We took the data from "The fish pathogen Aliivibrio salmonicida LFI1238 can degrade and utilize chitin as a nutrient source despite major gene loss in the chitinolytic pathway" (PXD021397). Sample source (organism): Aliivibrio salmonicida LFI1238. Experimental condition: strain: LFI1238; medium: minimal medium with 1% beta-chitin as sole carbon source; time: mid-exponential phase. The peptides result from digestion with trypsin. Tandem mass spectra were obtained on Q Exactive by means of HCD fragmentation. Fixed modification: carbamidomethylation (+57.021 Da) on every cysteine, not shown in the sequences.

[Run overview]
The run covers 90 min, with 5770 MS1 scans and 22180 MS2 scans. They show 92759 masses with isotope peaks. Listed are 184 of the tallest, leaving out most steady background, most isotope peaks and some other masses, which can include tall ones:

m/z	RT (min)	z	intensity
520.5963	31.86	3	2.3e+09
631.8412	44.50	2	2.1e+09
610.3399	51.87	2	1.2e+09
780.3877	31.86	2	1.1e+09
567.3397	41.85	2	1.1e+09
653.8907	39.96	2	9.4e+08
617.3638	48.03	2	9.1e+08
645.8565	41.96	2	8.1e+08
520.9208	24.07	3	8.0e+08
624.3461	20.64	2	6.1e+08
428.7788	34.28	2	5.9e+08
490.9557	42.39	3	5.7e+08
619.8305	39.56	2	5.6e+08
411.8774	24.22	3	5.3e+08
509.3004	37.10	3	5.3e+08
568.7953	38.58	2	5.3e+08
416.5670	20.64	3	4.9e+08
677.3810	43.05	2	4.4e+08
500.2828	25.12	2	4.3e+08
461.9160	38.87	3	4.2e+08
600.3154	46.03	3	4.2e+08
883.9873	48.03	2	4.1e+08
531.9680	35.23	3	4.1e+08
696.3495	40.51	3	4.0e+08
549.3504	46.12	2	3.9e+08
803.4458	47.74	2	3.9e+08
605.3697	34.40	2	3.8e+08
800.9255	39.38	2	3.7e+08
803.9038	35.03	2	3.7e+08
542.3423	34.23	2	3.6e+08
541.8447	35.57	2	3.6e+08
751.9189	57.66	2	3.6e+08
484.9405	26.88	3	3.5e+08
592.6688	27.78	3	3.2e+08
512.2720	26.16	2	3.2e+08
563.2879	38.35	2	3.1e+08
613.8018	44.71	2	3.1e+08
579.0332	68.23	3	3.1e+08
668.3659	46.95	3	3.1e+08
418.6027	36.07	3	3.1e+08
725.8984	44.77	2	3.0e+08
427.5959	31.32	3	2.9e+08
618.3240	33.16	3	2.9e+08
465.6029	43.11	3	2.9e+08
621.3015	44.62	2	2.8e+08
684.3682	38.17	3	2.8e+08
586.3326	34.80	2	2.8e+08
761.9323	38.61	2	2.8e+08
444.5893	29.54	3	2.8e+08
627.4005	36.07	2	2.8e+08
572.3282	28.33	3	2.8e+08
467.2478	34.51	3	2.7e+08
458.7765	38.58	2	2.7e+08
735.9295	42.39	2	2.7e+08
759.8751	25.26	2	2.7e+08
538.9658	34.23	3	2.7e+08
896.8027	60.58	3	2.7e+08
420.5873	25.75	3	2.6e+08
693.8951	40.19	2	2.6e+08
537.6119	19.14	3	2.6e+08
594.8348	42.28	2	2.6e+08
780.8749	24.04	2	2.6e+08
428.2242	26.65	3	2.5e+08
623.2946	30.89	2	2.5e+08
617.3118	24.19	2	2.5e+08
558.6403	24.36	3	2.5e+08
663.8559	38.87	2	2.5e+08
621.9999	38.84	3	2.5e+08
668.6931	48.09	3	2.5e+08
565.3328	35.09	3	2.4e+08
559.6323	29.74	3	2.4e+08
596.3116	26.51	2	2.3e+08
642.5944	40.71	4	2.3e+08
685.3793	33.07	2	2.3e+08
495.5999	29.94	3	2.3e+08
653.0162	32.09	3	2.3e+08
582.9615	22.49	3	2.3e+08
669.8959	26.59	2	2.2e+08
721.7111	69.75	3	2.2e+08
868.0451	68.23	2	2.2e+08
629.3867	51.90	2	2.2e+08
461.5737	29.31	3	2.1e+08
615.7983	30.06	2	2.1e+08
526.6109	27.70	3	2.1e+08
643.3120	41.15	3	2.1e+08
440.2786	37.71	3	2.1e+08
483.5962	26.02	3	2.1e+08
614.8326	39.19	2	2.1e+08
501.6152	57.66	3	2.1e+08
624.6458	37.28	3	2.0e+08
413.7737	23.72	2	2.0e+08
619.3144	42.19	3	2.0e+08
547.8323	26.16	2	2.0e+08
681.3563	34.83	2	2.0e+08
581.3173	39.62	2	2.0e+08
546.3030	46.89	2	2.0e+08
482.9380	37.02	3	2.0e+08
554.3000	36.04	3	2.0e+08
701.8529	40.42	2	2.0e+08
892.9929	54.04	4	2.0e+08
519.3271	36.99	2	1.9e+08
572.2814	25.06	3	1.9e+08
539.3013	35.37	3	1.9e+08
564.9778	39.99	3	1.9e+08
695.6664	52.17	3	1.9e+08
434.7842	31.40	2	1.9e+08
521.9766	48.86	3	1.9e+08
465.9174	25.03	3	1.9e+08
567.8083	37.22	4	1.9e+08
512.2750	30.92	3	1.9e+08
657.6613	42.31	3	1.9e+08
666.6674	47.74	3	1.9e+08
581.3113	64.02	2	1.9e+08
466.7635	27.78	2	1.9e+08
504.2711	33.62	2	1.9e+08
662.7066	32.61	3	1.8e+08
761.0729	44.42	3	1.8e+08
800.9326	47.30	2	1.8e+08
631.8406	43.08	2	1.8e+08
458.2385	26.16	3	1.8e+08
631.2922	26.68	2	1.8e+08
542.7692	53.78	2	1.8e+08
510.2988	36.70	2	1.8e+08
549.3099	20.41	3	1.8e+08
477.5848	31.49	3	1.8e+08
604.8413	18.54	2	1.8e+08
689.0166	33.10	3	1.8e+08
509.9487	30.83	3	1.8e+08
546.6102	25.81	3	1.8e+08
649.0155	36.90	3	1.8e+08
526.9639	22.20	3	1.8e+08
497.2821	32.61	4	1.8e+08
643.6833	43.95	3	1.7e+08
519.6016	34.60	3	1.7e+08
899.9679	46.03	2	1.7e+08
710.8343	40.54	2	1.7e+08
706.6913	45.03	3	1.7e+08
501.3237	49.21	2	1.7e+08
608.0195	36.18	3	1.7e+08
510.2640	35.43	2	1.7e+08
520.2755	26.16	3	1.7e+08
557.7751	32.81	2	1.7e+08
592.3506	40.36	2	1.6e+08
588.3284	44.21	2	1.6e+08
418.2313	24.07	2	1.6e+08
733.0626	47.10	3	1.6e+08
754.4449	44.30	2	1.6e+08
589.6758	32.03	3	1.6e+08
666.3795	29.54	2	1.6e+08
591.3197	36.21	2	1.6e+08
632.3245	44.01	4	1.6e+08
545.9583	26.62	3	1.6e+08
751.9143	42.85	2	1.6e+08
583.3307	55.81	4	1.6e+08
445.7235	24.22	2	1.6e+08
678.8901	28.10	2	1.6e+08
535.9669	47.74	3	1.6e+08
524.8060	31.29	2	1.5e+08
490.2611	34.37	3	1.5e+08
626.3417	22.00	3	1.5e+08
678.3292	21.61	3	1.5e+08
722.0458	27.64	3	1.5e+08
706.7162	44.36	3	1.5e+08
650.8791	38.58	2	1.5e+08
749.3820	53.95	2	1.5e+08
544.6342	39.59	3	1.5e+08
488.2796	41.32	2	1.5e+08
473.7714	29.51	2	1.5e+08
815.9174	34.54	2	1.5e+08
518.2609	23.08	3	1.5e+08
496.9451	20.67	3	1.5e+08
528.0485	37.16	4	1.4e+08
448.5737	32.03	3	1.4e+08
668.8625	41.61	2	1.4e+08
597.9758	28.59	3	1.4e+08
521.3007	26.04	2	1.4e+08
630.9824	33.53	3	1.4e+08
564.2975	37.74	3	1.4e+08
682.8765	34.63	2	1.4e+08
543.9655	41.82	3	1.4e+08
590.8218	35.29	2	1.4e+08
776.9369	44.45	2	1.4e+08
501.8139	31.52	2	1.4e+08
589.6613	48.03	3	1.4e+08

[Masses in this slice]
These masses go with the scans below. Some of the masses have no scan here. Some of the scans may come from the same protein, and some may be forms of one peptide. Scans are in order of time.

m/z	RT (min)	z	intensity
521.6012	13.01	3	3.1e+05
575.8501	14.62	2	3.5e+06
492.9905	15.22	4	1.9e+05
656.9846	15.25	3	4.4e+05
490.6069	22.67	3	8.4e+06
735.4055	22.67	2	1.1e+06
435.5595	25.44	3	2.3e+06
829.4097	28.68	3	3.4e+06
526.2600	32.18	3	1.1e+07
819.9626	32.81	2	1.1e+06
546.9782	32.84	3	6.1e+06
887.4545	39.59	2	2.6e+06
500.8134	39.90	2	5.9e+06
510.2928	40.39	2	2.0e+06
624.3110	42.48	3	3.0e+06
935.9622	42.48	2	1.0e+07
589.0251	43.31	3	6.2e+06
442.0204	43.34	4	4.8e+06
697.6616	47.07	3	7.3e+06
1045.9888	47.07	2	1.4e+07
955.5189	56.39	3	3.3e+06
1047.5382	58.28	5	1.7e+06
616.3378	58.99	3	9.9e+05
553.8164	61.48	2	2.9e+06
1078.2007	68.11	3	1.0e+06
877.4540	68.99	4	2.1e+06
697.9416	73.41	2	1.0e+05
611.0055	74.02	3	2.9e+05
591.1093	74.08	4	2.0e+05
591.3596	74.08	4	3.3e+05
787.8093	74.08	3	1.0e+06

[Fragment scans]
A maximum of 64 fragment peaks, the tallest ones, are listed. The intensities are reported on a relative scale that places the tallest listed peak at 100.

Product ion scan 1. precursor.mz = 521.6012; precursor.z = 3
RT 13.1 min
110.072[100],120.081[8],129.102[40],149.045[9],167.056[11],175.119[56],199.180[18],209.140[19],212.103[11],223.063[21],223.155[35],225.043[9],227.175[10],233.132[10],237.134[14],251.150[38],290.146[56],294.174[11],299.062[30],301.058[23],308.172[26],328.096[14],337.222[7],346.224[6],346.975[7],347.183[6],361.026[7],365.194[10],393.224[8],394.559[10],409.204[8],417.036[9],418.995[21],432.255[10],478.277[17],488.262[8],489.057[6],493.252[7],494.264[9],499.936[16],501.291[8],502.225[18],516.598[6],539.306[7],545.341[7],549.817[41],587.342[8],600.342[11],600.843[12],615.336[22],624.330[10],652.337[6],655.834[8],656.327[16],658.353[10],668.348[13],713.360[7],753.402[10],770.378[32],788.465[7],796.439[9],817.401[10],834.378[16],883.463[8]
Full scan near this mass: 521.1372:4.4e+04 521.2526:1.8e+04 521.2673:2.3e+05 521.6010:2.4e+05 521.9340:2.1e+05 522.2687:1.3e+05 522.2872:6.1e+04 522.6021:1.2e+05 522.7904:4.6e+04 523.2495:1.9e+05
Ranking:
- HLINHIGM(ox)KPDDR at M+1: 0.99
Fragment annotation:
Imm-H	110.072
y2	290.146
y1	175.119
b2	251.150
a2	223.155
y7-CH4SO	770.378
b5 2+	308.172
b5	615.336
y4	502.225
b4	478.277
precursor-CH4SO 3+	499.936
y11 2+	656.327
y7	834.378
int INH	365.194
y11-CH4SO 2+	624.330
a5	587.342
y8-CH4SO	883.463
b7 2+	393.224
y6-CH4SO	713.360
b3-H2O	346.224

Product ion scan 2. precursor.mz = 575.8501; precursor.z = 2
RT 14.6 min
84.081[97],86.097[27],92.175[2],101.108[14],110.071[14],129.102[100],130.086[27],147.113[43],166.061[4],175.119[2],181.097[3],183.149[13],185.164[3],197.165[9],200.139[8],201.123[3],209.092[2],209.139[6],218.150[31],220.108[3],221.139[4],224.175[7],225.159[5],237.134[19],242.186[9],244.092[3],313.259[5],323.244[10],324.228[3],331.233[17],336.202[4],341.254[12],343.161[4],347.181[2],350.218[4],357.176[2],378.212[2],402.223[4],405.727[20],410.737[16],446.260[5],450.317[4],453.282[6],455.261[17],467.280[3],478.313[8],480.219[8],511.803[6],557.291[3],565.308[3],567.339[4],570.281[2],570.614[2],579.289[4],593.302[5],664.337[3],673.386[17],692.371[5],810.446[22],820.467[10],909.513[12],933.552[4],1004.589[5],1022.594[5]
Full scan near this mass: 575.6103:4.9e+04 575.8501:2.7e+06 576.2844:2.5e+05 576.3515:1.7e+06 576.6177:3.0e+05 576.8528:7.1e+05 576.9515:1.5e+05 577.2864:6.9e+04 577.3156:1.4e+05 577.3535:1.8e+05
Ranking:
- KLVHVQDIAK: 0.99
Fragment annotation:
y1-H2O	129.102
Imm-K-NH3	84.081
y1	147.113
y2	218.150
Imm-L/I	86.097
y1-NH3	130.086
y7	810.446
y7 2+	405.727
int VH	237.134
y6	673.386
y3	331.233
y8 2+	455.261
b7 2+	410.737
a1	101.108
Imm-H	110.071
y8	909.513
b3	341.254
b7	820.467
b3-H2O	323.244
b2	242.186
b4	478.313
int HVQD	480.219
y2-H2O	200.139
b2-H2O	224.175
y9 2+	511.803
int VH-CO	209.139
y4	446.260
b2-NH3	225.159
a3	313.259
b9	1004.589
y9	1022.594
b8	933.552
b7-NH3 2+	402.223
int VQD	343.161
int VHV	336.202
precursor-NH3 2+	567.339
int LVH	350.218
a4	450.317
y2-NH3	201.123
int QD	244.092
b8 2+	467.280
b3-NH3	324.228
y5-NH3	557.291
int QDI	357.176

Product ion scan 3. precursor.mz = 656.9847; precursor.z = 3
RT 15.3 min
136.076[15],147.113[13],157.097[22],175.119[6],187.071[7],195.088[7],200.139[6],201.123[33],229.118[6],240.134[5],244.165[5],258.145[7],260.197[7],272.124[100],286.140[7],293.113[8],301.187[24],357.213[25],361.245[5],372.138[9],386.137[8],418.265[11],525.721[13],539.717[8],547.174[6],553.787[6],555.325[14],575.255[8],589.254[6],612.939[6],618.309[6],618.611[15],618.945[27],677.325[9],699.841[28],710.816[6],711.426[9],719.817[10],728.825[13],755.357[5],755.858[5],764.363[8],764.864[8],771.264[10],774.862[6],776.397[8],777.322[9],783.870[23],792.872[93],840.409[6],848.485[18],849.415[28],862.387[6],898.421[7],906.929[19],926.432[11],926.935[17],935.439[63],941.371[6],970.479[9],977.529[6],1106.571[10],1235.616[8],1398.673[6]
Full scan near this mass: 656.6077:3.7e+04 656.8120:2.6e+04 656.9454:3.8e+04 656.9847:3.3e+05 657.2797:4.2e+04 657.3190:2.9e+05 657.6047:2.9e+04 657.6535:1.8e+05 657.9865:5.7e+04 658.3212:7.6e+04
Ranking:
- VGDIGEYEEEHRHGTLK: 0.99
Fragment annotation:
b3	272.124
y13 2+	792.872
y16 2+	935.439
y4-NH3 2+	201.123
y14 2+	849.415
y11 2+	699.841
y13-H2O 2+	783.870
b2	157.097
y15 2+	906.929
y7	848.485
y16-NH3 2+	926.935
Imm-Y	136.076
y5	555.325
y1	147.113
y4	418.265
y16-H2O 2+	926.432
y9	1106.571
y6	711.426
y12 2+ iso1	764.864
int EY	293.113
y12 2+	764.363
y10	1235.616
int GDI	286.140
y15-NH3 2+	898.421
int HG	195.088
int GE	187.071
y2	260.197
int DI	229.118
y14-H2O 2+	840.409
y8	977.529
y10 2+	618.309
y9 2+	553.787
y11	1398.673
y12-H2O 2+ iso1	755.858
y12-H2O 2+	755.357
y3	361.245

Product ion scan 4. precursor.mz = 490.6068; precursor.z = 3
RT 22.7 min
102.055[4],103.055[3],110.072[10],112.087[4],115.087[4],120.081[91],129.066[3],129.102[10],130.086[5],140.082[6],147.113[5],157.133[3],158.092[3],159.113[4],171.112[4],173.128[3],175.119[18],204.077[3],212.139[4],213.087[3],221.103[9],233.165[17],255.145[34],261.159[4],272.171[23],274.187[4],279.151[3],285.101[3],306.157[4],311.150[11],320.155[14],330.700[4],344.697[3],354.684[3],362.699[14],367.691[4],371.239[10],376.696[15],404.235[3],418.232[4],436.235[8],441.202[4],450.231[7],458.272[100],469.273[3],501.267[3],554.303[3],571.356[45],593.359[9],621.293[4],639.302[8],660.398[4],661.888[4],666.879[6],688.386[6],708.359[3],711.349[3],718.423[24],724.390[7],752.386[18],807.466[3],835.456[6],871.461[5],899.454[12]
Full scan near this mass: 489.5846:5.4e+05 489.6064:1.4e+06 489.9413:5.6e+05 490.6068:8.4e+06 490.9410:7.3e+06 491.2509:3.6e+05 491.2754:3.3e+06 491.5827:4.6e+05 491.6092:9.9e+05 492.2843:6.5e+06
Ranking:
- M(ox)HRPTLFISVPR: 0.99
Fragment annotation:
y4	458.272
Imm-F	120.081
y5	571.356
y2-NH3	255.145
y6	718.423
y2	272.171
b6	752.386
y1	175.119
int LF-CO	233.165
b6 2+	376.696
b5 2+	320.155
b7	899.454
b5-H2O 2+	311.150
Imm-H	110.072
y3	371.239
b3 2+	221.103
y10 2+	593.359
b5	639.302
a6	724.390
b7 2+	450.231
b6-CH4SO	688.386
b7-CH4SO	835.456
a7	871.461
y11 2+	661.888
Imm-R-NH3	112.087
b3	441.202
int LF	261.159
b6-H2O 2+	367.691
b5-H2O	621.293
b2	285.101
y1-NH3	158.092
precursor-CH4SO 3+	469.273

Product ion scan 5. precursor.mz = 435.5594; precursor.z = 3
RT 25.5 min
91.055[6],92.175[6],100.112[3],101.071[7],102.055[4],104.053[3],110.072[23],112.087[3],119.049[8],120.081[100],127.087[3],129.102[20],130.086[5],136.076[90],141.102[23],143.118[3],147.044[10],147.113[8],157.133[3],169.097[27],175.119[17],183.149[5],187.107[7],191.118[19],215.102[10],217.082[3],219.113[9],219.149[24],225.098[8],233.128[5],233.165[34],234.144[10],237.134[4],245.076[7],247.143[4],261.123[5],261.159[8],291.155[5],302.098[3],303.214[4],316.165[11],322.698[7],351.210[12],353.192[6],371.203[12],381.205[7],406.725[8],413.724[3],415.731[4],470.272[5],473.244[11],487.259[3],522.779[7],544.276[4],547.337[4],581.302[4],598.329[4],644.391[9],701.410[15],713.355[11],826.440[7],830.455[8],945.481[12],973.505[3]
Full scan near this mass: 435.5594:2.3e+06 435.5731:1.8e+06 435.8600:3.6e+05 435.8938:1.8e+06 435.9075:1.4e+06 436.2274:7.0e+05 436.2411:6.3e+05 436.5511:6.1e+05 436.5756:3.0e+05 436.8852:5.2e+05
Ranking:
- YPAFLDQVHSK: 0.99
Fragment annotation:
Imm-F	120.081
Imm-Y	136.076
int PA	169.097
int PA-CO	141.102
Imm-H	110.072
y1-H2O	129.102
int AF-CO	191.118
y3	371.203
y6	713.355
int PAF	316.165
y2	234.144
int AF	219.113
y1	147.113
int HS	225.098
y9 2+	522.779
Imm-Q	101.071
y10 3+	381.205
y7	826.440
y3-H2O	353.192
y1-NH3	130.086
y5-NH3 2+	291.155
b2	261.123
a2	233.128
y4	470.272
y5-NH3	581.302
int VH	237.134
int PAFLD	544.276
y5	598.329
y8	973.505
y7 2+	413.724
y8 2+	487.259
Another precursor seems to contribute: IFVDEGPIMKR, charge 3, m/z 435.57; its peaks: y1 175.119, b2 261.159, y2 303.214, y4 547.337, y5 644.391, y6 701.410, y7 830.455, y8 945.481

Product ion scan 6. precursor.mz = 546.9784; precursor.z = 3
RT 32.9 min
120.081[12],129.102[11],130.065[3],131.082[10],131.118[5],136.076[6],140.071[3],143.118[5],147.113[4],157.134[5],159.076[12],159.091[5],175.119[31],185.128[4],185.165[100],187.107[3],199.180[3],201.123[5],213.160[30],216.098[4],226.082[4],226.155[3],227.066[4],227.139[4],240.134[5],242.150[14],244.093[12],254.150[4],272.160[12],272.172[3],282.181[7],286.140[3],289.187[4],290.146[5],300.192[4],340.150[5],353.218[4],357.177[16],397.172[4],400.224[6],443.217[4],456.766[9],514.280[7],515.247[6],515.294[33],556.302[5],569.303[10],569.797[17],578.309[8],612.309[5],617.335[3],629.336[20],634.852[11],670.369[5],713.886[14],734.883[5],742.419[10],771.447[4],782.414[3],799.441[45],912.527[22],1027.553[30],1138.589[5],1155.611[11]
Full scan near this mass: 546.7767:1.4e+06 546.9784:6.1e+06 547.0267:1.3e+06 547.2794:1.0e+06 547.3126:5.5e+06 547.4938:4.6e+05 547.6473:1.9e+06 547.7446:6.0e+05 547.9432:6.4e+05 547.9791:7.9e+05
Ranking:
- LVSALQDLGLNPKDR: 0.99
Fragment annotation:
a2	185.165
y7	799.441
y4	515.294
y1	175.119
y9	1027.553
b2	213.160
y8	912.527
y5	629.336
y10-NH3 2+	569.797
int LQD	357.177
y13 2+	713.886
int LQ	242.150
int SAL	272.160
int SA	159.076
int QD	244.093
y11 2+	634.852
y10	1155.611
y10-H2O 2+	569.303
int SA-CO	131.082
y6	742.419
y8 2+	456.766
y10 2+	578.309
y9 2+	514.280
b3-H2O	282.181
y7 2+	400.224
y2	290.146
int AL-CO	157.134
y5-NH3	612.309
y10-NH3	1138.589
y12 2+	670.369
b4-H2O	353.218
b3	300.192
int QD-CO	216.098
int SAL-H2O	254.150
int AL	185.128
int PK	226.155
int VS	187.107
int DLG	286.140
y7-NH3	782.414

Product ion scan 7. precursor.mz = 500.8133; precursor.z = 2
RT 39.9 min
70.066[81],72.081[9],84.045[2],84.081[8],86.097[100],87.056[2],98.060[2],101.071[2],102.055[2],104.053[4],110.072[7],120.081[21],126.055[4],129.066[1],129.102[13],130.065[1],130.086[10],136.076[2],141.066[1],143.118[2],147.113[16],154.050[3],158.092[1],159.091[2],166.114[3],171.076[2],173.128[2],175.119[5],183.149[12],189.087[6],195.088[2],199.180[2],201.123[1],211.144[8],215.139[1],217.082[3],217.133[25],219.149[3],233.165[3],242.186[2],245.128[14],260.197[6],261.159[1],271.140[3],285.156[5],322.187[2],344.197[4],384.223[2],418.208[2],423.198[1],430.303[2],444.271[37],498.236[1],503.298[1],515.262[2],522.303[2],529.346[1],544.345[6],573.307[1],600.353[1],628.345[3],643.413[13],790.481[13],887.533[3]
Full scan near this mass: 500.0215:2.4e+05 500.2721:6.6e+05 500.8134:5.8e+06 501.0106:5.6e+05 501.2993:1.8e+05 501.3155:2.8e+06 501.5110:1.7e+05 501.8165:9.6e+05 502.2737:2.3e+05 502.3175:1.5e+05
Ranking:
- IPFVNGIIK: 0.99
Fragment annotation:
Imm-L/I	86.097
Imm-P	70.066
y8 2+	444.271
int PF-CO	217.133
Imm-F	120.081
y1	147.113
int PF	245.128
y7	790.481
y6	643.413
y1-H2O	129.102
a2	183.149
y1-NH3	130.086
Imm-V	72.081
Imm-K-NH3	84.081
b2	211.144
y2	260.197
y5	544.345
int NGI	285.156
int PFV	344.197
b6	628.345
y8	887.533
int VNG	271.140
int PFVNG	515.262
y4	430.303
int FVNG	418.208
int VNGI	384.223
y2-H2O	242.186
Imm-N	87.056
a6	600.353

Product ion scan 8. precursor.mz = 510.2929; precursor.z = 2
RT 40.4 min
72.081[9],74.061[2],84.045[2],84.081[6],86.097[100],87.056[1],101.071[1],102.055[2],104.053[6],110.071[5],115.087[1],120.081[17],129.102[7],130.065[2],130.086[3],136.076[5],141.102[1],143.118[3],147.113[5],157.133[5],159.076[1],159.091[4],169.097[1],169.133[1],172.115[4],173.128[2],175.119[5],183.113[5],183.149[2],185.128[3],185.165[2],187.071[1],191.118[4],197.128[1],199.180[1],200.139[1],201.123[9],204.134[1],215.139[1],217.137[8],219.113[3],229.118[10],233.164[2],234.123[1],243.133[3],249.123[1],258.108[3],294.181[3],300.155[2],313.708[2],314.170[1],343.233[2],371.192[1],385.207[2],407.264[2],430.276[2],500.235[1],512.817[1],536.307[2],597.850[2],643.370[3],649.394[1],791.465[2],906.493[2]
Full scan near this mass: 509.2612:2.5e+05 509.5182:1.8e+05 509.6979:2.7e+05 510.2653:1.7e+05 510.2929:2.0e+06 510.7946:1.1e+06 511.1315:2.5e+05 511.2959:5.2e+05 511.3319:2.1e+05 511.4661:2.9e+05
Ranking:
- IDAAIELFK: 0.99
Fragment annotation:
Imm-L/I	86.097
Imm-F	120.081
b2	229.118
a2	201.123
y1-H2O	129.102
Imm-K-NH3	84.081
y1	147.113
int AI-CO	157.133
int AI	185.128
y2	294.181
int IE	243.133
y1-NH3	130.086
int DAA	258.108
y3	407.264
Imm-E	102.055
b3	300.155
Imm-E-H2O	84.045
y7	791.465
int AAIE	385.207
y4	536.307
y8	906.493
int DA-CO	159.076
int IE-CO	215.139
int DA	187.071
int AIE	314.170
y5	649.394
b4	371.192

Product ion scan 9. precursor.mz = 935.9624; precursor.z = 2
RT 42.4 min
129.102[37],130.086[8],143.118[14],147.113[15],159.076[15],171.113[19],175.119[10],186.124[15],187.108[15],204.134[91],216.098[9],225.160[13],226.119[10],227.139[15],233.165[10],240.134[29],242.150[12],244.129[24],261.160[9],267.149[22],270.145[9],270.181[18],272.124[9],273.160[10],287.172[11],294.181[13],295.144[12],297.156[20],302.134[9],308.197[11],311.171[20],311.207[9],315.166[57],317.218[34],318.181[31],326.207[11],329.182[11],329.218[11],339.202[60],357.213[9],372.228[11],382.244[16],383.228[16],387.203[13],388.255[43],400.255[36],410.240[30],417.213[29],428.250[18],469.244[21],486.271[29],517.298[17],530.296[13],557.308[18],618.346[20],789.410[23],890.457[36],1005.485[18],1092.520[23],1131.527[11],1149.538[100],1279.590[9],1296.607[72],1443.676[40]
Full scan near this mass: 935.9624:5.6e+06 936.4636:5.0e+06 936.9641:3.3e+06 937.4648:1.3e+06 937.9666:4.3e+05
Ranking:
- ASVGLFFGSDTGNTEAIGK: 0.99
Fragment annotation:
y12	1149.538
y2	204.134
y13	1296.607
b4	315.166
y4	388.255
y14	1443.676
y1-H2O	129.102
a5	400.255
y9	890.457
y3	317.218
int GLF	318.181
b5-H2O	410.240
b3-H2O	240.134
int SVG	244.129
y11	1092.520
y8	789.410
int FF-CO	267.149
b4-H2O	297.156
y6	618.346
int GL	171.113
y10	1005.485
b5	428.250
b6-H2O	557.308
int VGL	270.181
y5	517.298
y2-H2O	186.124
y1	147.113
b2	159.076
y2-NH3	187.108
int GL-CO	143.118
int FF	295.144
int AIG	242.150
y12-H2O	1131.527
a4	287.172
int LF-CO	233.165
int SVG-H2O	226.119
y13-NH3	1279.590
int SVGL	357.213
int TEA	302.134
int NT	216.098
int LF	261.160
y1-NH3	130.086

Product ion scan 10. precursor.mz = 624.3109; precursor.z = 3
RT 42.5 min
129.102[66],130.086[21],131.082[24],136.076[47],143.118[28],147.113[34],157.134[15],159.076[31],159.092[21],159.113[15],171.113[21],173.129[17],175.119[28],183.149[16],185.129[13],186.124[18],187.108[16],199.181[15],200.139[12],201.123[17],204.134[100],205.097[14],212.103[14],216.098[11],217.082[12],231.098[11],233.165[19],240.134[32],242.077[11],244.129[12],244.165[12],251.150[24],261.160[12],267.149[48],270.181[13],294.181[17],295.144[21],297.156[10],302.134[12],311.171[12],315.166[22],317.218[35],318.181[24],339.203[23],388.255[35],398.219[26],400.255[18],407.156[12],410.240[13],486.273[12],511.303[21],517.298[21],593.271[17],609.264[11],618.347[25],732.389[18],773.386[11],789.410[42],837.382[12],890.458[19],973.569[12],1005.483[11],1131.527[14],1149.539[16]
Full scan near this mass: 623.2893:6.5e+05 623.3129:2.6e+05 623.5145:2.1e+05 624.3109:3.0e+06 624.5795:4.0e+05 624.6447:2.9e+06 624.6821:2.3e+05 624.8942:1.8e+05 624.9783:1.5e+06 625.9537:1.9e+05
Same neutral mass as scan 9, in a different charge state and at about the same time. The peaks in common include that scan's y3, y4, y5, y6, y8, y9, y10 and y12.
Ranking:
- ASVGLFFGSDTGNTEAIGK: 0.99
Fragment annotation:
y2	204.134
y1-H2O	129.102
int FF-CO	267.149
y8	789.410
y4	388.255
y3	317.218
y1	147.113
b3-H2O	240.134
b2	159.076
int GL-CO	143.118
y6	618.347
int GLF	318.181
a2	131.082
b4	315.166
y5	517.298
y1-NH3	130.086
int GL	171.113
int FF	295.144
y9	890.458
int LF-CO	233.165
y7	732.389
y2-H2O	186.124
y12	1149.539
y2-NH3	187.108
y3 2+	159.113
int AI-CO	157.134
int FG	205.097
y12-H2O	1131.527
int VGL	270.181
int AI	185.129
b5-H2O	410.240
int SVG	244.129
int DT	217.082
int LF	261.160
int FGSD	407.156
int TEA	302.134
y10	1005.483
int NT	216.098
int TE	231.098
b4-H2O	297.156

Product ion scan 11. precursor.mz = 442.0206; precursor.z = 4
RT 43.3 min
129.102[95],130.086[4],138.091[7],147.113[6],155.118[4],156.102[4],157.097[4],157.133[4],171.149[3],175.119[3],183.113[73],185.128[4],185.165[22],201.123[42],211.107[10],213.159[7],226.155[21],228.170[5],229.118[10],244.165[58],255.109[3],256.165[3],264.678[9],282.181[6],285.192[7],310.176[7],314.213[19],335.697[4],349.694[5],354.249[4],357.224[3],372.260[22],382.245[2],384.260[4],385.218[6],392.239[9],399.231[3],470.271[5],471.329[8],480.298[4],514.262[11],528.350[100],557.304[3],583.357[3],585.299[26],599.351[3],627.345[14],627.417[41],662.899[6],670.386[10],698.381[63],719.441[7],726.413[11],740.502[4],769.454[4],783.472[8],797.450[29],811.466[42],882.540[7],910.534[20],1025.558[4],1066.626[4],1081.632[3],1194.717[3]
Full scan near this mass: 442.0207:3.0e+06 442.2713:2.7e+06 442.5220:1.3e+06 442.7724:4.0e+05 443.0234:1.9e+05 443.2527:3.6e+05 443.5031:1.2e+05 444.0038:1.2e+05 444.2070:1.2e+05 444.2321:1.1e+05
Ranking:
- EVVLDRIEALVGVKPK: 0.99
Fragment annotation:
y5	528.350
y1-H2O	129.102
y2	244.165
a2	201.123
y6	627.417
y3	372.260
y2-H2O	226.155
y6 2+	314.213
int DRIE	514.262
b2-H2O	211.107
b2	229.118
y5 2+	264.678
y4	471.329
b3-H2O	310.176
y13 2+	719.441
int GVK	285.192
y1	147.113
int LDR	385.218
y12 2+	662.899
int RIEA	470.271
y3-H2O	354.249
y7	740.502
y1-NH3	130.086
b9	1025.558
int VGVK	384.260
int RIE	399.231
y5-NH3 2+	256.165
int GVKP	382.245

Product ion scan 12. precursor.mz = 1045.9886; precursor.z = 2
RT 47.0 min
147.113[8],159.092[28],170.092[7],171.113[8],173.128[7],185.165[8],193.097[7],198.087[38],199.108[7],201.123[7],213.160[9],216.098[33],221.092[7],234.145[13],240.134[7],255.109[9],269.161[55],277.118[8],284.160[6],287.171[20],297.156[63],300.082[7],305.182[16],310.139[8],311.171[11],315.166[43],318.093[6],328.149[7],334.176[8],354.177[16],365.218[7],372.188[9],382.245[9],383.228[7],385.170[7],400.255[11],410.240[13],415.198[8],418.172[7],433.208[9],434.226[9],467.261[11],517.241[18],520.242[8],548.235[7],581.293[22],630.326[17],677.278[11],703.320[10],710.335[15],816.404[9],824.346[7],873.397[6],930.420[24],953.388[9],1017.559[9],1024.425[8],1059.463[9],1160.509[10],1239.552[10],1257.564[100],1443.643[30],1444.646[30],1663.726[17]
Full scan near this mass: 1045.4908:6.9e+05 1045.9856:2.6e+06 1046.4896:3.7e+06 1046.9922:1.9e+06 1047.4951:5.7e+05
Ranking:
- GGTVIGYWPTEGYEFEASK: 0.99
Fragment annotation:
y11	1257.564
b4-H2O	297.156
b4	315.166
b3-H2O	198.087
b3	216.098
y12 iso1	1444.646
y12	1443.643
Imm-W	159.092
y8	930.420
y5	581.293
y3-H2O	287.171
y14	1663.726
b7-H2O	630.326
y3	305.182
y6	710.335
y2	234.145
b5-H2O	410.240
b6-H2O	467.261
int PTEGYE	677.278
y11-H2O	1239.552
y10	1160.509
y9	1059.463
b8-H2O	816.404
int VI	213.160
y4	434.226
y1	147.113
int VI-CO	185.165
int IGY	334.176
int IG	171.113
int PTE-H2O	310.139
int EF	277.118
int TV	201.123
int PTEG	385.170
int GY-CO	193.097
int GY	221.092
int PTE	328.149
int PTEGY	548.235
int TV-CO	173.128
int PT	199.108
y7	873.397

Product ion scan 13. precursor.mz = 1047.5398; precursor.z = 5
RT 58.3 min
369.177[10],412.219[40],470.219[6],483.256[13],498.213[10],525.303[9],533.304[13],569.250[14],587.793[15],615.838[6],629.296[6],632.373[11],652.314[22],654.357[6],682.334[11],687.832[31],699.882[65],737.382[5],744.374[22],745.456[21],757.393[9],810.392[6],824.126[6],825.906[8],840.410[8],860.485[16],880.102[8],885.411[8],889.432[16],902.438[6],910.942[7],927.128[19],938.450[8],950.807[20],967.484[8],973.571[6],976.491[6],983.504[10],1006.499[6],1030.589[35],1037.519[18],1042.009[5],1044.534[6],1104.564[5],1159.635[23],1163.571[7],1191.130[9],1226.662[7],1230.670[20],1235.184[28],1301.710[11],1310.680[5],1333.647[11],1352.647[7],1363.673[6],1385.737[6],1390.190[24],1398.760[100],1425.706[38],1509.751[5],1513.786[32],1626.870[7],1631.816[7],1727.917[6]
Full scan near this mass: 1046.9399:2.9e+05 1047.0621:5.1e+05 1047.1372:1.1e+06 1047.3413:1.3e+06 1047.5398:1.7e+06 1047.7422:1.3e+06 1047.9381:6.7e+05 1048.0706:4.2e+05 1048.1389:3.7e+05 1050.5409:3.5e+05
Ranking: unidentified

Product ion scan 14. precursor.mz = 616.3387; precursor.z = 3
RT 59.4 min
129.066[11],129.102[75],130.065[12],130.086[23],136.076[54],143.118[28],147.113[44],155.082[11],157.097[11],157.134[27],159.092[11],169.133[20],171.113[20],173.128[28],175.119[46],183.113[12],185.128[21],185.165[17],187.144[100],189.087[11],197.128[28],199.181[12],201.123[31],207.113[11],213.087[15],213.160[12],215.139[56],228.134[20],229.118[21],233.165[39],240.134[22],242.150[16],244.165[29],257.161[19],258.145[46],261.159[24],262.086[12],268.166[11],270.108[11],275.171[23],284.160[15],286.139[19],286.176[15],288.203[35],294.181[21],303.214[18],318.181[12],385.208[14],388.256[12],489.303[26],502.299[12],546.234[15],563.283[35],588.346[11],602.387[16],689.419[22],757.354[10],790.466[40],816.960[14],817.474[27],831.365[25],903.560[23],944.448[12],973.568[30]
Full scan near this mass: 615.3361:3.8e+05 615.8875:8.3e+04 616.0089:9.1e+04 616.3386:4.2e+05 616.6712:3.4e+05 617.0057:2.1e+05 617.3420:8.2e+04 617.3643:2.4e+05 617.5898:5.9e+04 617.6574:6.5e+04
Ranking:
- DGIGGM(ox)VNALLTSITIQK: 0.99
Fragment annotation:
y1-H2O	129.102
a3	258.145
y1	147.113
y7	790.466
y4	489.303
b9	831.365
y2	275.171
y1-NH3	130.086
y6	689.419
int GIG	228.134
b3	286.139
y2-H2O	257.161
y5	602.387
y3	388.256
b10	944.448
int GGM(ox)	262.086

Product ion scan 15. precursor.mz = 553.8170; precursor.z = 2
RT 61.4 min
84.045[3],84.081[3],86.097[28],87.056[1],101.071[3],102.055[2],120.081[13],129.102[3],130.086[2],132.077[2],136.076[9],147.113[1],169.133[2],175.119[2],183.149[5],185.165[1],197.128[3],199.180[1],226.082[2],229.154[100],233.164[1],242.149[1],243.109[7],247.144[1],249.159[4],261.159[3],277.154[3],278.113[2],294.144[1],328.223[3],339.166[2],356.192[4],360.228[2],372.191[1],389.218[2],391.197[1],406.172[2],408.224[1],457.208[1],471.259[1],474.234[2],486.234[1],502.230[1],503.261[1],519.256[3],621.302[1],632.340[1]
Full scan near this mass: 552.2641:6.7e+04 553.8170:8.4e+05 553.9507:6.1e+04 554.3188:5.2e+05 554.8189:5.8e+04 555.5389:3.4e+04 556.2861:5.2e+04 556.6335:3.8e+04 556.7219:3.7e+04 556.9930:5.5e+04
Ranking:
- LYNQLFVPI: 0.99
Fragment annotation:
y2	229.154
Imm-L/I	86.097
Imm-F	120.081
Imm-Y	136.076
int NQ	243.109
int NQL	356.192
a2	249.159
Imm-Q	101.071
b4	519.256
Imm-Q-NH3	84.045
int LF	261.159
y3	328.223
b2	277.154
int VP	197.128
int YNQ	406.172
int LFV	360.228
int YN	278.113
int VP-CO	169.133
int QLF	389.218
Imm-N	87.056
b4-NH3	502.230
b5	632.340
int NQLF	503.261
int QL	242.149
b3	391.197
int FV	247.144
int LF-CO	233.164

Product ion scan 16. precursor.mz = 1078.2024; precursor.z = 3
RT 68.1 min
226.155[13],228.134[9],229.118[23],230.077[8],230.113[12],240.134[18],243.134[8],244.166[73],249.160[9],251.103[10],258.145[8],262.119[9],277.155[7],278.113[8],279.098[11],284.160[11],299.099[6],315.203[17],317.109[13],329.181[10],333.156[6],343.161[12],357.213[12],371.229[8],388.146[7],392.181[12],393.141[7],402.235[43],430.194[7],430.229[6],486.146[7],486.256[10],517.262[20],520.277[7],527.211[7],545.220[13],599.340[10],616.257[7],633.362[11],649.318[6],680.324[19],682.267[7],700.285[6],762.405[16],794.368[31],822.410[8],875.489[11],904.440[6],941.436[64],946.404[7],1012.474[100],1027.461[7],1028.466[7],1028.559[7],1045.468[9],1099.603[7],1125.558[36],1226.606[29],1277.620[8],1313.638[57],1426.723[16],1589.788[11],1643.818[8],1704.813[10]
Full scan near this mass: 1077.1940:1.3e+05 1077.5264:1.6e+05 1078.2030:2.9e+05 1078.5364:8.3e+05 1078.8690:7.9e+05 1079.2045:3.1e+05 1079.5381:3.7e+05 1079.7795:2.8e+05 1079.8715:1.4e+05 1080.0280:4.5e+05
Ranking:
- LDNSDATTQVIEKLDYLSTIAFNYDSAPK: 0.99
Fragment annotation:
y9	1012.474
y2	244.166
y8	941.436
y12	1313.638
y4	402.235
y10	1125.558
y7	794.368
y11	1226.606
b2	229.118
y5	517.262
y6	680.324
int EK-H2O	240.134
y3	315.203
y13	1426.723
y2-H2O	226.155
int DNS	317.109
b5	545.220
int LDY	392.181
b3	343.161
int TQ	230.113
int KLD	357.213
int DY	279.098
y14	1589.788
y15	1704.813
int DY-CO	251.103
int TQV	329.181
int EKLD	486.256
int FN	262.119
int YL-CO	249.160
int QV	228.134
int DN	230.077
int EK	258.145
int IE	243.134
b15 2+	822.410
int IEK	371.229
int NY	278.113
b15	1643.818
int KLDY	520.277
b4	430.194
b6	616.257
int YL	277.155
b10-H2O iso1	1028.466
b10-H2O	1027.461
b5-H2O	527.211
b9	946.404
int NYD	393.141
int NSDA	388.146
int AFN	333.156
int TTQV	430.229
b7-NH3	700.285
int DNS-H2O	299.099

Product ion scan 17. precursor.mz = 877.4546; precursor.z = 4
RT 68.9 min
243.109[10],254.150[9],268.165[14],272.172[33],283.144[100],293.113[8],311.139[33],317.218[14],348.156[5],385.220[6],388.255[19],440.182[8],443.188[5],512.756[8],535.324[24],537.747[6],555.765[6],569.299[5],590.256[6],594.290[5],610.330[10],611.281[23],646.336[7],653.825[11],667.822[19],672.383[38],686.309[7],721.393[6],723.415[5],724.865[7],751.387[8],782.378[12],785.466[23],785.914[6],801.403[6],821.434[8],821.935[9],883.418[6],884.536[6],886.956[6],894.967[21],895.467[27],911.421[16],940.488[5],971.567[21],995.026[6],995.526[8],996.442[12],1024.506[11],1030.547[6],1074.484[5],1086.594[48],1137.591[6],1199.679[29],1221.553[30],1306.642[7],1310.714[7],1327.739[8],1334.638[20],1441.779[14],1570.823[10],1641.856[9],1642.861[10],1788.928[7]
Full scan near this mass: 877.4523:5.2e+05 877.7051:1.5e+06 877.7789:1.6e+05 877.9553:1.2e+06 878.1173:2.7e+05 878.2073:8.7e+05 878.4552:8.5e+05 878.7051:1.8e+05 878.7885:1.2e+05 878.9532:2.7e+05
Ranking:
- FYEGDIRDPQILATVFAENQIDSVIHFAGLK: 0.99
Fragment annotation:
a2	283.144
y10	1086.594
y6	672.383
b2	311.139
b10	1221.553
y11	1199.679
y16 2+ iso1	895.467
y5	535.324
y7	785.466
b10 2+	611.281
y9	971.567
y16 2+	894.967
b11	1334.638
y4	388.255
b11 2+	667.822
y3	317.218
y13	1441.779
y5 2+	268.165
b8	996.442
b18-H2O 2+	1024.506
int NQ	243.109
y14	1570.823
y15 iso1	1642.861
y15 2+ iso1	821.935
y15	1641.856
b3	440.182
y12	1327.739
y15 2+	821.434
y18 2+ iso1	995.526
int YE	293.113
y16	1788.928
a11	1306.642
y12-NH3	1310.714
y13 2+	721.393
y8	884.536
b14-H2O 2+	801.403
y18 2+	995.026
y14 2+	785.914
y19 2+	1030.547
int DIR	385.220
int FAE	348.156
int AENQ	443.188

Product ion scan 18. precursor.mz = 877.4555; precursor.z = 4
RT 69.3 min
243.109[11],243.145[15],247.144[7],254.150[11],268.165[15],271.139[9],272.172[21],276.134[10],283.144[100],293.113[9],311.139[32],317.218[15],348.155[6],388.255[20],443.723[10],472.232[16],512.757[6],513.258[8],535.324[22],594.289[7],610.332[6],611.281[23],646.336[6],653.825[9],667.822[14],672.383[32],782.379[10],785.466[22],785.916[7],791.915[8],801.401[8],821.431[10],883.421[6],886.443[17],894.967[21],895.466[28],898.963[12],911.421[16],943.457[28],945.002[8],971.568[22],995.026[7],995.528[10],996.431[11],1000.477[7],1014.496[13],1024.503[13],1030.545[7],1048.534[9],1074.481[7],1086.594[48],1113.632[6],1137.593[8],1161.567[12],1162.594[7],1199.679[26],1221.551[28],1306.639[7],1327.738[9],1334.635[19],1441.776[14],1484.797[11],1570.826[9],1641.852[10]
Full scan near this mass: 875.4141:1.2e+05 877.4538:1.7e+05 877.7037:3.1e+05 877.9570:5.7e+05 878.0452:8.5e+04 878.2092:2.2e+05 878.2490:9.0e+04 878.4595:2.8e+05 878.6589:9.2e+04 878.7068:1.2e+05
Same precursor as scan 17 and at about the same time. The peaks in common include that scan's y13, y14, y14 2+, y15, y15 2+, y16 2+, y18 2+ and y19 2+.
Ranking:
- FYEGDIRDPQILATVFAENQIDSVIHFAGLK: 0.99
Fragment annotation:
a2	283.144
y10	1086.594
y6	672.383
b2	311.139
b10	1221.551
y16 2+ iso1	895.466
y11	1199.679
b10 2+	611.281
y5	535.324
y9	971.568
y7	785.466
y16 2+	894.967
y4	388.255
b11	1334.635
y5 2+	268.165
y3	317.218
b11 2+	667.822
y13	1441.776
b18-H2O 2+	1024.503
int NQ	243.109
y15 2+	821.431
y15	1641.852
y18 2+ iso1	995.528
int FAG	276.134
y14	1570.826
y12	1327.738
int YE	293.113
b14-H2O 2+	801.401
a11	1306.639
int VF	247.144
y18 2+	995.026
y19 2+	1030.545
y14 2+	785.916
int FAE	348.155

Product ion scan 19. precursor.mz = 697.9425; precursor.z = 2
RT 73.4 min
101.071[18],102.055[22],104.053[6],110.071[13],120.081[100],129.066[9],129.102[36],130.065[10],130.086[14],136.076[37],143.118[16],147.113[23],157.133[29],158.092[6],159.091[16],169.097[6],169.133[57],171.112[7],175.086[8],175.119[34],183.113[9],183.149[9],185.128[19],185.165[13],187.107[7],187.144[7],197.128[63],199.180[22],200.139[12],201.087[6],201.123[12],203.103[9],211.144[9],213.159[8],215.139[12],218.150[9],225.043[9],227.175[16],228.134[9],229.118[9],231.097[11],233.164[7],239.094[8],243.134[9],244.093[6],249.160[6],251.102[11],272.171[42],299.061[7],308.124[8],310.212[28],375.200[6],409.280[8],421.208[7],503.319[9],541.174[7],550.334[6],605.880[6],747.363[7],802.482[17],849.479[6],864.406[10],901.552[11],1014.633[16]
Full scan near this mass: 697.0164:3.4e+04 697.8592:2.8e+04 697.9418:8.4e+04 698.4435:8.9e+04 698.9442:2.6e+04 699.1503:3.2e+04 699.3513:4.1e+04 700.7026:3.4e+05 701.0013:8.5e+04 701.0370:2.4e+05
Ranking:
- ALPVLVWLTALAK: 0.99
Fragment annotation:
y1-H2O	129.102
a2	157.133
y1	147.113
b2	185.128
y7	802.482
y9	1014.633
Imm-W	159.091
y1-NH3	130.086
y2-H2O	200.139
y2-NH3	201.123
y8	901.552
y2	218.150
y5	503.319
y11 2+	605.880

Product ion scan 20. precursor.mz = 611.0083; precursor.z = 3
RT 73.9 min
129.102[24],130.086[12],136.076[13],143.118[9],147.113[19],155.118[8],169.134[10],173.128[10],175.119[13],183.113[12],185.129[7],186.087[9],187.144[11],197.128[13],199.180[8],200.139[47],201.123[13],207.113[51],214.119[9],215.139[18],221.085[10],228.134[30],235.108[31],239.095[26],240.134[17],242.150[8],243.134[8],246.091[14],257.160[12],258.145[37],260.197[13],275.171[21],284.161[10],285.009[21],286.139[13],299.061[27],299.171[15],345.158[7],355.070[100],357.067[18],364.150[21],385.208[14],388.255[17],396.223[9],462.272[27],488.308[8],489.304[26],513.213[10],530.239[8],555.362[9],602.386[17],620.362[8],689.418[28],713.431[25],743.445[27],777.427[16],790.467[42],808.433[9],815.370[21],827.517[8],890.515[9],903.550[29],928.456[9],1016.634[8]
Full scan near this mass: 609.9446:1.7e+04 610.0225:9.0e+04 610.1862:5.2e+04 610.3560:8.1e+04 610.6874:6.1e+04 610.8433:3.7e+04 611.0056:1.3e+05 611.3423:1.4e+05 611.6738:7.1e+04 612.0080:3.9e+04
Compared with scan 14, this peptide measures about 15.99 Da lighter. Recurring here: scan 14's b3, y1, y2, y3, y4, y5, y6 and y7. Shifted by that mass: scan 14's b9 to 815.370, b10 to 928.456.
Ranking:
- DGIGGMVNALLTSITIQK: 0.90
Fragment annotation:
y7	790.467
a3	258.145
int GIG	228.134
y8	903.550
y6	689.418
y4	489.304
y1-H2O	129.102
b9	815.370
y2	275.171
y1	147.113
y3	388.255
y5	602.386
int NAL	299.171
int GGM	246.091
b3	286.139
y1-NH3	130.086
y2-H2O	257.160
b6-H2O	513.213
b10	928.456
y9	1016.634
int MVN	345.158

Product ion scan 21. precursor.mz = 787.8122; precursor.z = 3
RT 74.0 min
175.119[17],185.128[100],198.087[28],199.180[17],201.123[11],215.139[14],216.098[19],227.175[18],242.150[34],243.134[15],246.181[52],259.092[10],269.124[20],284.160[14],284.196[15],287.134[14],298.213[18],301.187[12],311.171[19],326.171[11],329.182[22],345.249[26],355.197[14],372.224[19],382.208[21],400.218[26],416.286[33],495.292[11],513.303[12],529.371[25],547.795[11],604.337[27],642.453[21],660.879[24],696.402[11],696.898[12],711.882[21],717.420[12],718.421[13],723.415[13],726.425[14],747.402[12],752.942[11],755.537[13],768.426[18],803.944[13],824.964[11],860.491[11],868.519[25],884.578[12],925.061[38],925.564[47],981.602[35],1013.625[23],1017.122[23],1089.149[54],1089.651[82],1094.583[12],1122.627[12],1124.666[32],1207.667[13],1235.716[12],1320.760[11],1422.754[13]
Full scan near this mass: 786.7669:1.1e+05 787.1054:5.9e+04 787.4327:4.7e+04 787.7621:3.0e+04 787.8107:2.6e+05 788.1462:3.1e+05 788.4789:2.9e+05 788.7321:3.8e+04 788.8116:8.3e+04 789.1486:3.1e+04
Ranking:
- LAGSALLQRPDLIEEILLAVVK: 0.99
Fragment annotation:
b2	185.128
y20 2+ iso1	1089.651
y20 2+	1089.149
y2	246.181
y16 2+ iso1	925.564
y16 2+	925.061
y17 2+	981.602
b3	242.150
y4	416.286
y21 2+	1124.666
int AGS-H2O	198.087
y3	345.249
b5	400.218
y5	529.371
y15 2+	868.519
y9	1013.625
y18 2+	1017.122
b4	329.182
b5-H2O	382.208
y6	642.453
int AGS	216.098
a5	372.224
b4-H2O	311.171
int LL	227.175
int ALL	298.213
int LL-CO	199.180
int IE	243.134
int LAV	284.196
int AGSA	287.134
int IE-CO	215.139
b15 2+	803.944
y7	755.537
a4	301.187
b11	1122.627
b6	513.303
b12	1235.716
y8	884.578
b16 2+	860.491
int PDL	326.171
b6-H2O	495.292
int EE	259.092

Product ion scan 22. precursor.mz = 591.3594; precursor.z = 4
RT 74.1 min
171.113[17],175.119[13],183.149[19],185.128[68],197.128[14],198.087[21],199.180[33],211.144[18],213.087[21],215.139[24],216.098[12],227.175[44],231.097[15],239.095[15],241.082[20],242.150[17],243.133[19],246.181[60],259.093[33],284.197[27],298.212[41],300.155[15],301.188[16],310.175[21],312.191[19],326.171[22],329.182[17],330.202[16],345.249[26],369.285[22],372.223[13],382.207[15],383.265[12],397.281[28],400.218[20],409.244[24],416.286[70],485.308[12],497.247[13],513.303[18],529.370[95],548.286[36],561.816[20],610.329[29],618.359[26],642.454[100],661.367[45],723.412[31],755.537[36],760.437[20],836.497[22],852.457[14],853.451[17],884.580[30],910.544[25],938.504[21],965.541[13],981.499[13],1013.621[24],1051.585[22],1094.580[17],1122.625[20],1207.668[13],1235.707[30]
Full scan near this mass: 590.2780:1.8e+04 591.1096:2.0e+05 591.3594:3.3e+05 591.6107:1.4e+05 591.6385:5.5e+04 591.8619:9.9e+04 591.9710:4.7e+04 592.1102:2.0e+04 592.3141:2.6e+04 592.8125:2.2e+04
Ranking:
- LAGSALLQRPDLIEEILLAVVK at M+1: 0.99
Fragment annotation:
y6	642.454
y5	529.370
y4	416.286
b2	185.128
y2	246.181
int LL	227.175
int ALL	298.212
y7	755.537
int LL-CO	199.180
int EE	259.093
y8	884.580
b12	1235.707
int LLAV	397.281
int LAV	284.197
b12 2+	618.359
y3	345.249
b9	910.544
y9	1013.621
int IE-CO	215.139
int PDL	326.171
int AGS-H2O	198.087
int PD	213.087
int EE-H2O	241.082
b11 2+	561.816
b11	1122.625
b5	400.218
int IE	243.133
b6	513.303
b4	329.182
int AV	171.113
b3	242.150
a4	301.188
int EE-CO	231.097
b5-H2O	382.207
int QRPD	497.247
a5	372.223
int LAVV	383.265
int AGS	216.098
a6	485.308

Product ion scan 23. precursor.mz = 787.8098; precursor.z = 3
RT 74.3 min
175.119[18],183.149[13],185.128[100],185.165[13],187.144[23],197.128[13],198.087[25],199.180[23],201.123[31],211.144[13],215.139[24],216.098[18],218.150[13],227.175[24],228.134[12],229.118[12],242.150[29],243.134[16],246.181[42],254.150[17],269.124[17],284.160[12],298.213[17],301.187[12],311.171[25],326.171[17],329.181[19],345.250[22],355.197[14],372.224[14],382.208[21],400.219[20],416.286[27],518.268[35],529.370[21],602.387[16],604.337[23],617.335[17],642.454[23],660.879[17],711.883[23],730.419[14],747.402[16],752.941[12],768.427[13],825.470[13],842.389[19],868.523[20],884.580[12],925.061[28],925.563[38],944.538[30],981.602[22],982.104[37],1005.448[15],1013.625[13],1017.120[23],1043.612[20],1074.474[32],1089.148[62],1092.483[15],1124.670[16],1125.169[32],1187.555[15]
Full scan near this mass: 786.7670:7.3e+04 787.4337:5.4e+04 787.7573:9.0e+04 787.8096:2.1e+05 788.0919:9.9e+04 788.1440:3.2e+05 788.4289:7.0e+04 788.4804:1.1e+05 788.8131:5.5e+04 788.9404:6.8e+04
Same precursor as scan 21 and at about the same time. The peaks in common include that scan's y8, y9, y15 2+, y16 2+, y17 2+, y18 2+, y20 2+ and y21 2+.
Ranking:
- LAGSALLQRPDLIEEILLAVVK: 0.99
Fragment annotation:
b2	185.128
y20 2+	1089.148
y2	246.181
y16 2+ iso1	925.563
y17 2+ iso1	982.104
y21 2+ iso1	1125.169
b3	242.150
y16 2+	925.061
y4	416.286
int AGS-H2O	198.087
b4-H2O	311.171
y6	642.454
y18 2+	1017.120
y3	345.250
y17 2+	981.602
y5	529.370
b5-H2O	382.208
b5	400.219
y15 2+	868.523
b4	329.181
int AGS	216.098
int ALL	298.213
int PDL	326.171
y21 2+	1124.670
b14-H2O 2+	730.419
a5	372.224
y9	1013.625
y8	884.580
a4	301.187

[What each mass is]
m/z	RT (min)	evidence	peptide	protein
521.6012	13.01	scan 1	HLINHIGM(ox)KPDDR at M+1	AMP-binding acetyl-CoA synthetase (B6ENH5)
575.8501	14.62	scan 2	KLVHVQDIAK	fldA
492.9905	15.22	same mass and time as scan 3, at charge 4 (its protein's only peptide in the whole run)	VGDIGEYEEEHRHGTLK	JmjC domain-containing protein (B6EH55) (rests on one peptide)
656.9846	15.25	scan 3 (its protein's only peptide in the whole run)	VGDIGEYEEEHRHGTLK	JmjC domain-containing protein (B6EH55) (rests on one peptide)
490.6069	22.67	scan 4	M(ox)HRPTLFISVPR	AMP-binding acetyl-CoA synthetase (B6ENH5)
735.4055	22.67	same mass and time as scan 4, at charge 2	M(ox)HRPTLFISVPR	AMP-binding acetyl-CoA synthetase (B6ENH5)
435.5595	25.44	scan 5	YPAFLDQVHSK	VSAL_I1091
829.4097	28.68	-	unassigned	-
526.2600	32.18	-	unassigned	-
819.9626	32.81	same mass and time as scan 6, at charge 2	LVSALQDLGLNPKDR	AMP-binding acetyl-CoA synthetase (B6ENH5)
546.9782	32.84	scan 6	LVSALQDLGLNPKDR	AMP-binding acetyl-CoA synthetase (B6ENH5)
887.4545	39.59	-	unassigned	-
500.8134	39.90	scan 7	IPFVNGIIK	AMP-binding acetyl-CoA synthetase (B6ENH5)
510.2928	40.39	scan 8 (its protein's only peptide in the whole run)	IDAAIELFK	sanA (rests on one peptide)
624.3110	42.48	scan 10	ASVGLFFGSDTGNTEAIGK	fldA
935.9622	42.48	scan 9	ASVGLFFGSDTGNTEAIGK	fldA
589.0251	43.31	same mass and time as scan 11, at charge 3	EVVLDRIEALVGVKPK	gne
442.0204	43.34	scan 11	EVVLDRIEALVGVKPK	gne
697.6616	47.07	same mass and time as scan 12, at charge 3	GGTVIGYWPTEGYEFEASK	fldA
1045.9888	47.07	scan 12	GGTVIGYWPTEGYEFEASK	fldA
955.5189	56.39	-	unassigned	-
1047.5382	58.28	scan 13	unassigned	-
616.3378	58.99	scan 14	DGIGGM(ox)VNALLTSITIQK	VSAL_I1091
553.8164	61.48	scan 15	LYNQLFVPI	VSAL_I1091
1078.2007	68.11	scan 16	LDNSDATTQVIEKLDYLSTIAFNYDSAPK	AMP-binding acetyl-CoA synthetase (B6ENH5)
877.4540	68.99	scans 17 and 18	FYEGDIRDPQILATVFAENQIDSVIHFAGLK	gne
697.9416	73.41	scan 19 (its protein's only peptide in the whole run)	ALPVLVWLTALAK	putA (rests on one peptide)
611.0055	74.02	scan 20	DGIGGMVNALLTSITIQK	VSAL_I1091
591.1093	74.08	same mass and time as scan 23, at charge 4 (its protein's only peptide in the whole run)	LAGSALLQRPDLIEEILLAVVK	dusB (rests on one peptide)
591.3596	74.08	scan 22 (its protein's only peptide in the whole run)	LAGSALLQRPDLIEEILLAVVK at M+1	dusB (rests on one peptide)
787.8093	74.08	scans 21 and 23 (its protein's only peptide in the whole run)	LAGSALLQRPDLIEEILLAVVK	dusB (rests on one peptide)

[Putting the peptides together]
- Scans 1, 4, 6, 7 and 16: 5 peptides of AMP-binding acetyl-CoA synthetase (VSAL_I0631, B6ENH5). These scans cover residues 55-69, 123-151, 206-218, 260-271 and 295-303 of its 558 residues.
- Scans 2, 9, 10 and 12: 3 peptides of Flavodoxin (fldA, B6EHM0). These scans cover residues 2-20, 29-38 and 113-131 of its 175 residues.
- Scans 5, 14, 15 and 20: 3 peptides of Deoxyguanosinetriphosphate triphosphohydrolase-like protein (VSAL_I1091, B6EJ48). These scans cover residues 169-179, 315-332 and 440-448 of its 448 residues.
- Scans 11, 17 and 18: 2 peptides of UDP-glucose 4-epimerase (gne, B6EHF4). These scans cover residues 38-84 of its 335 residues.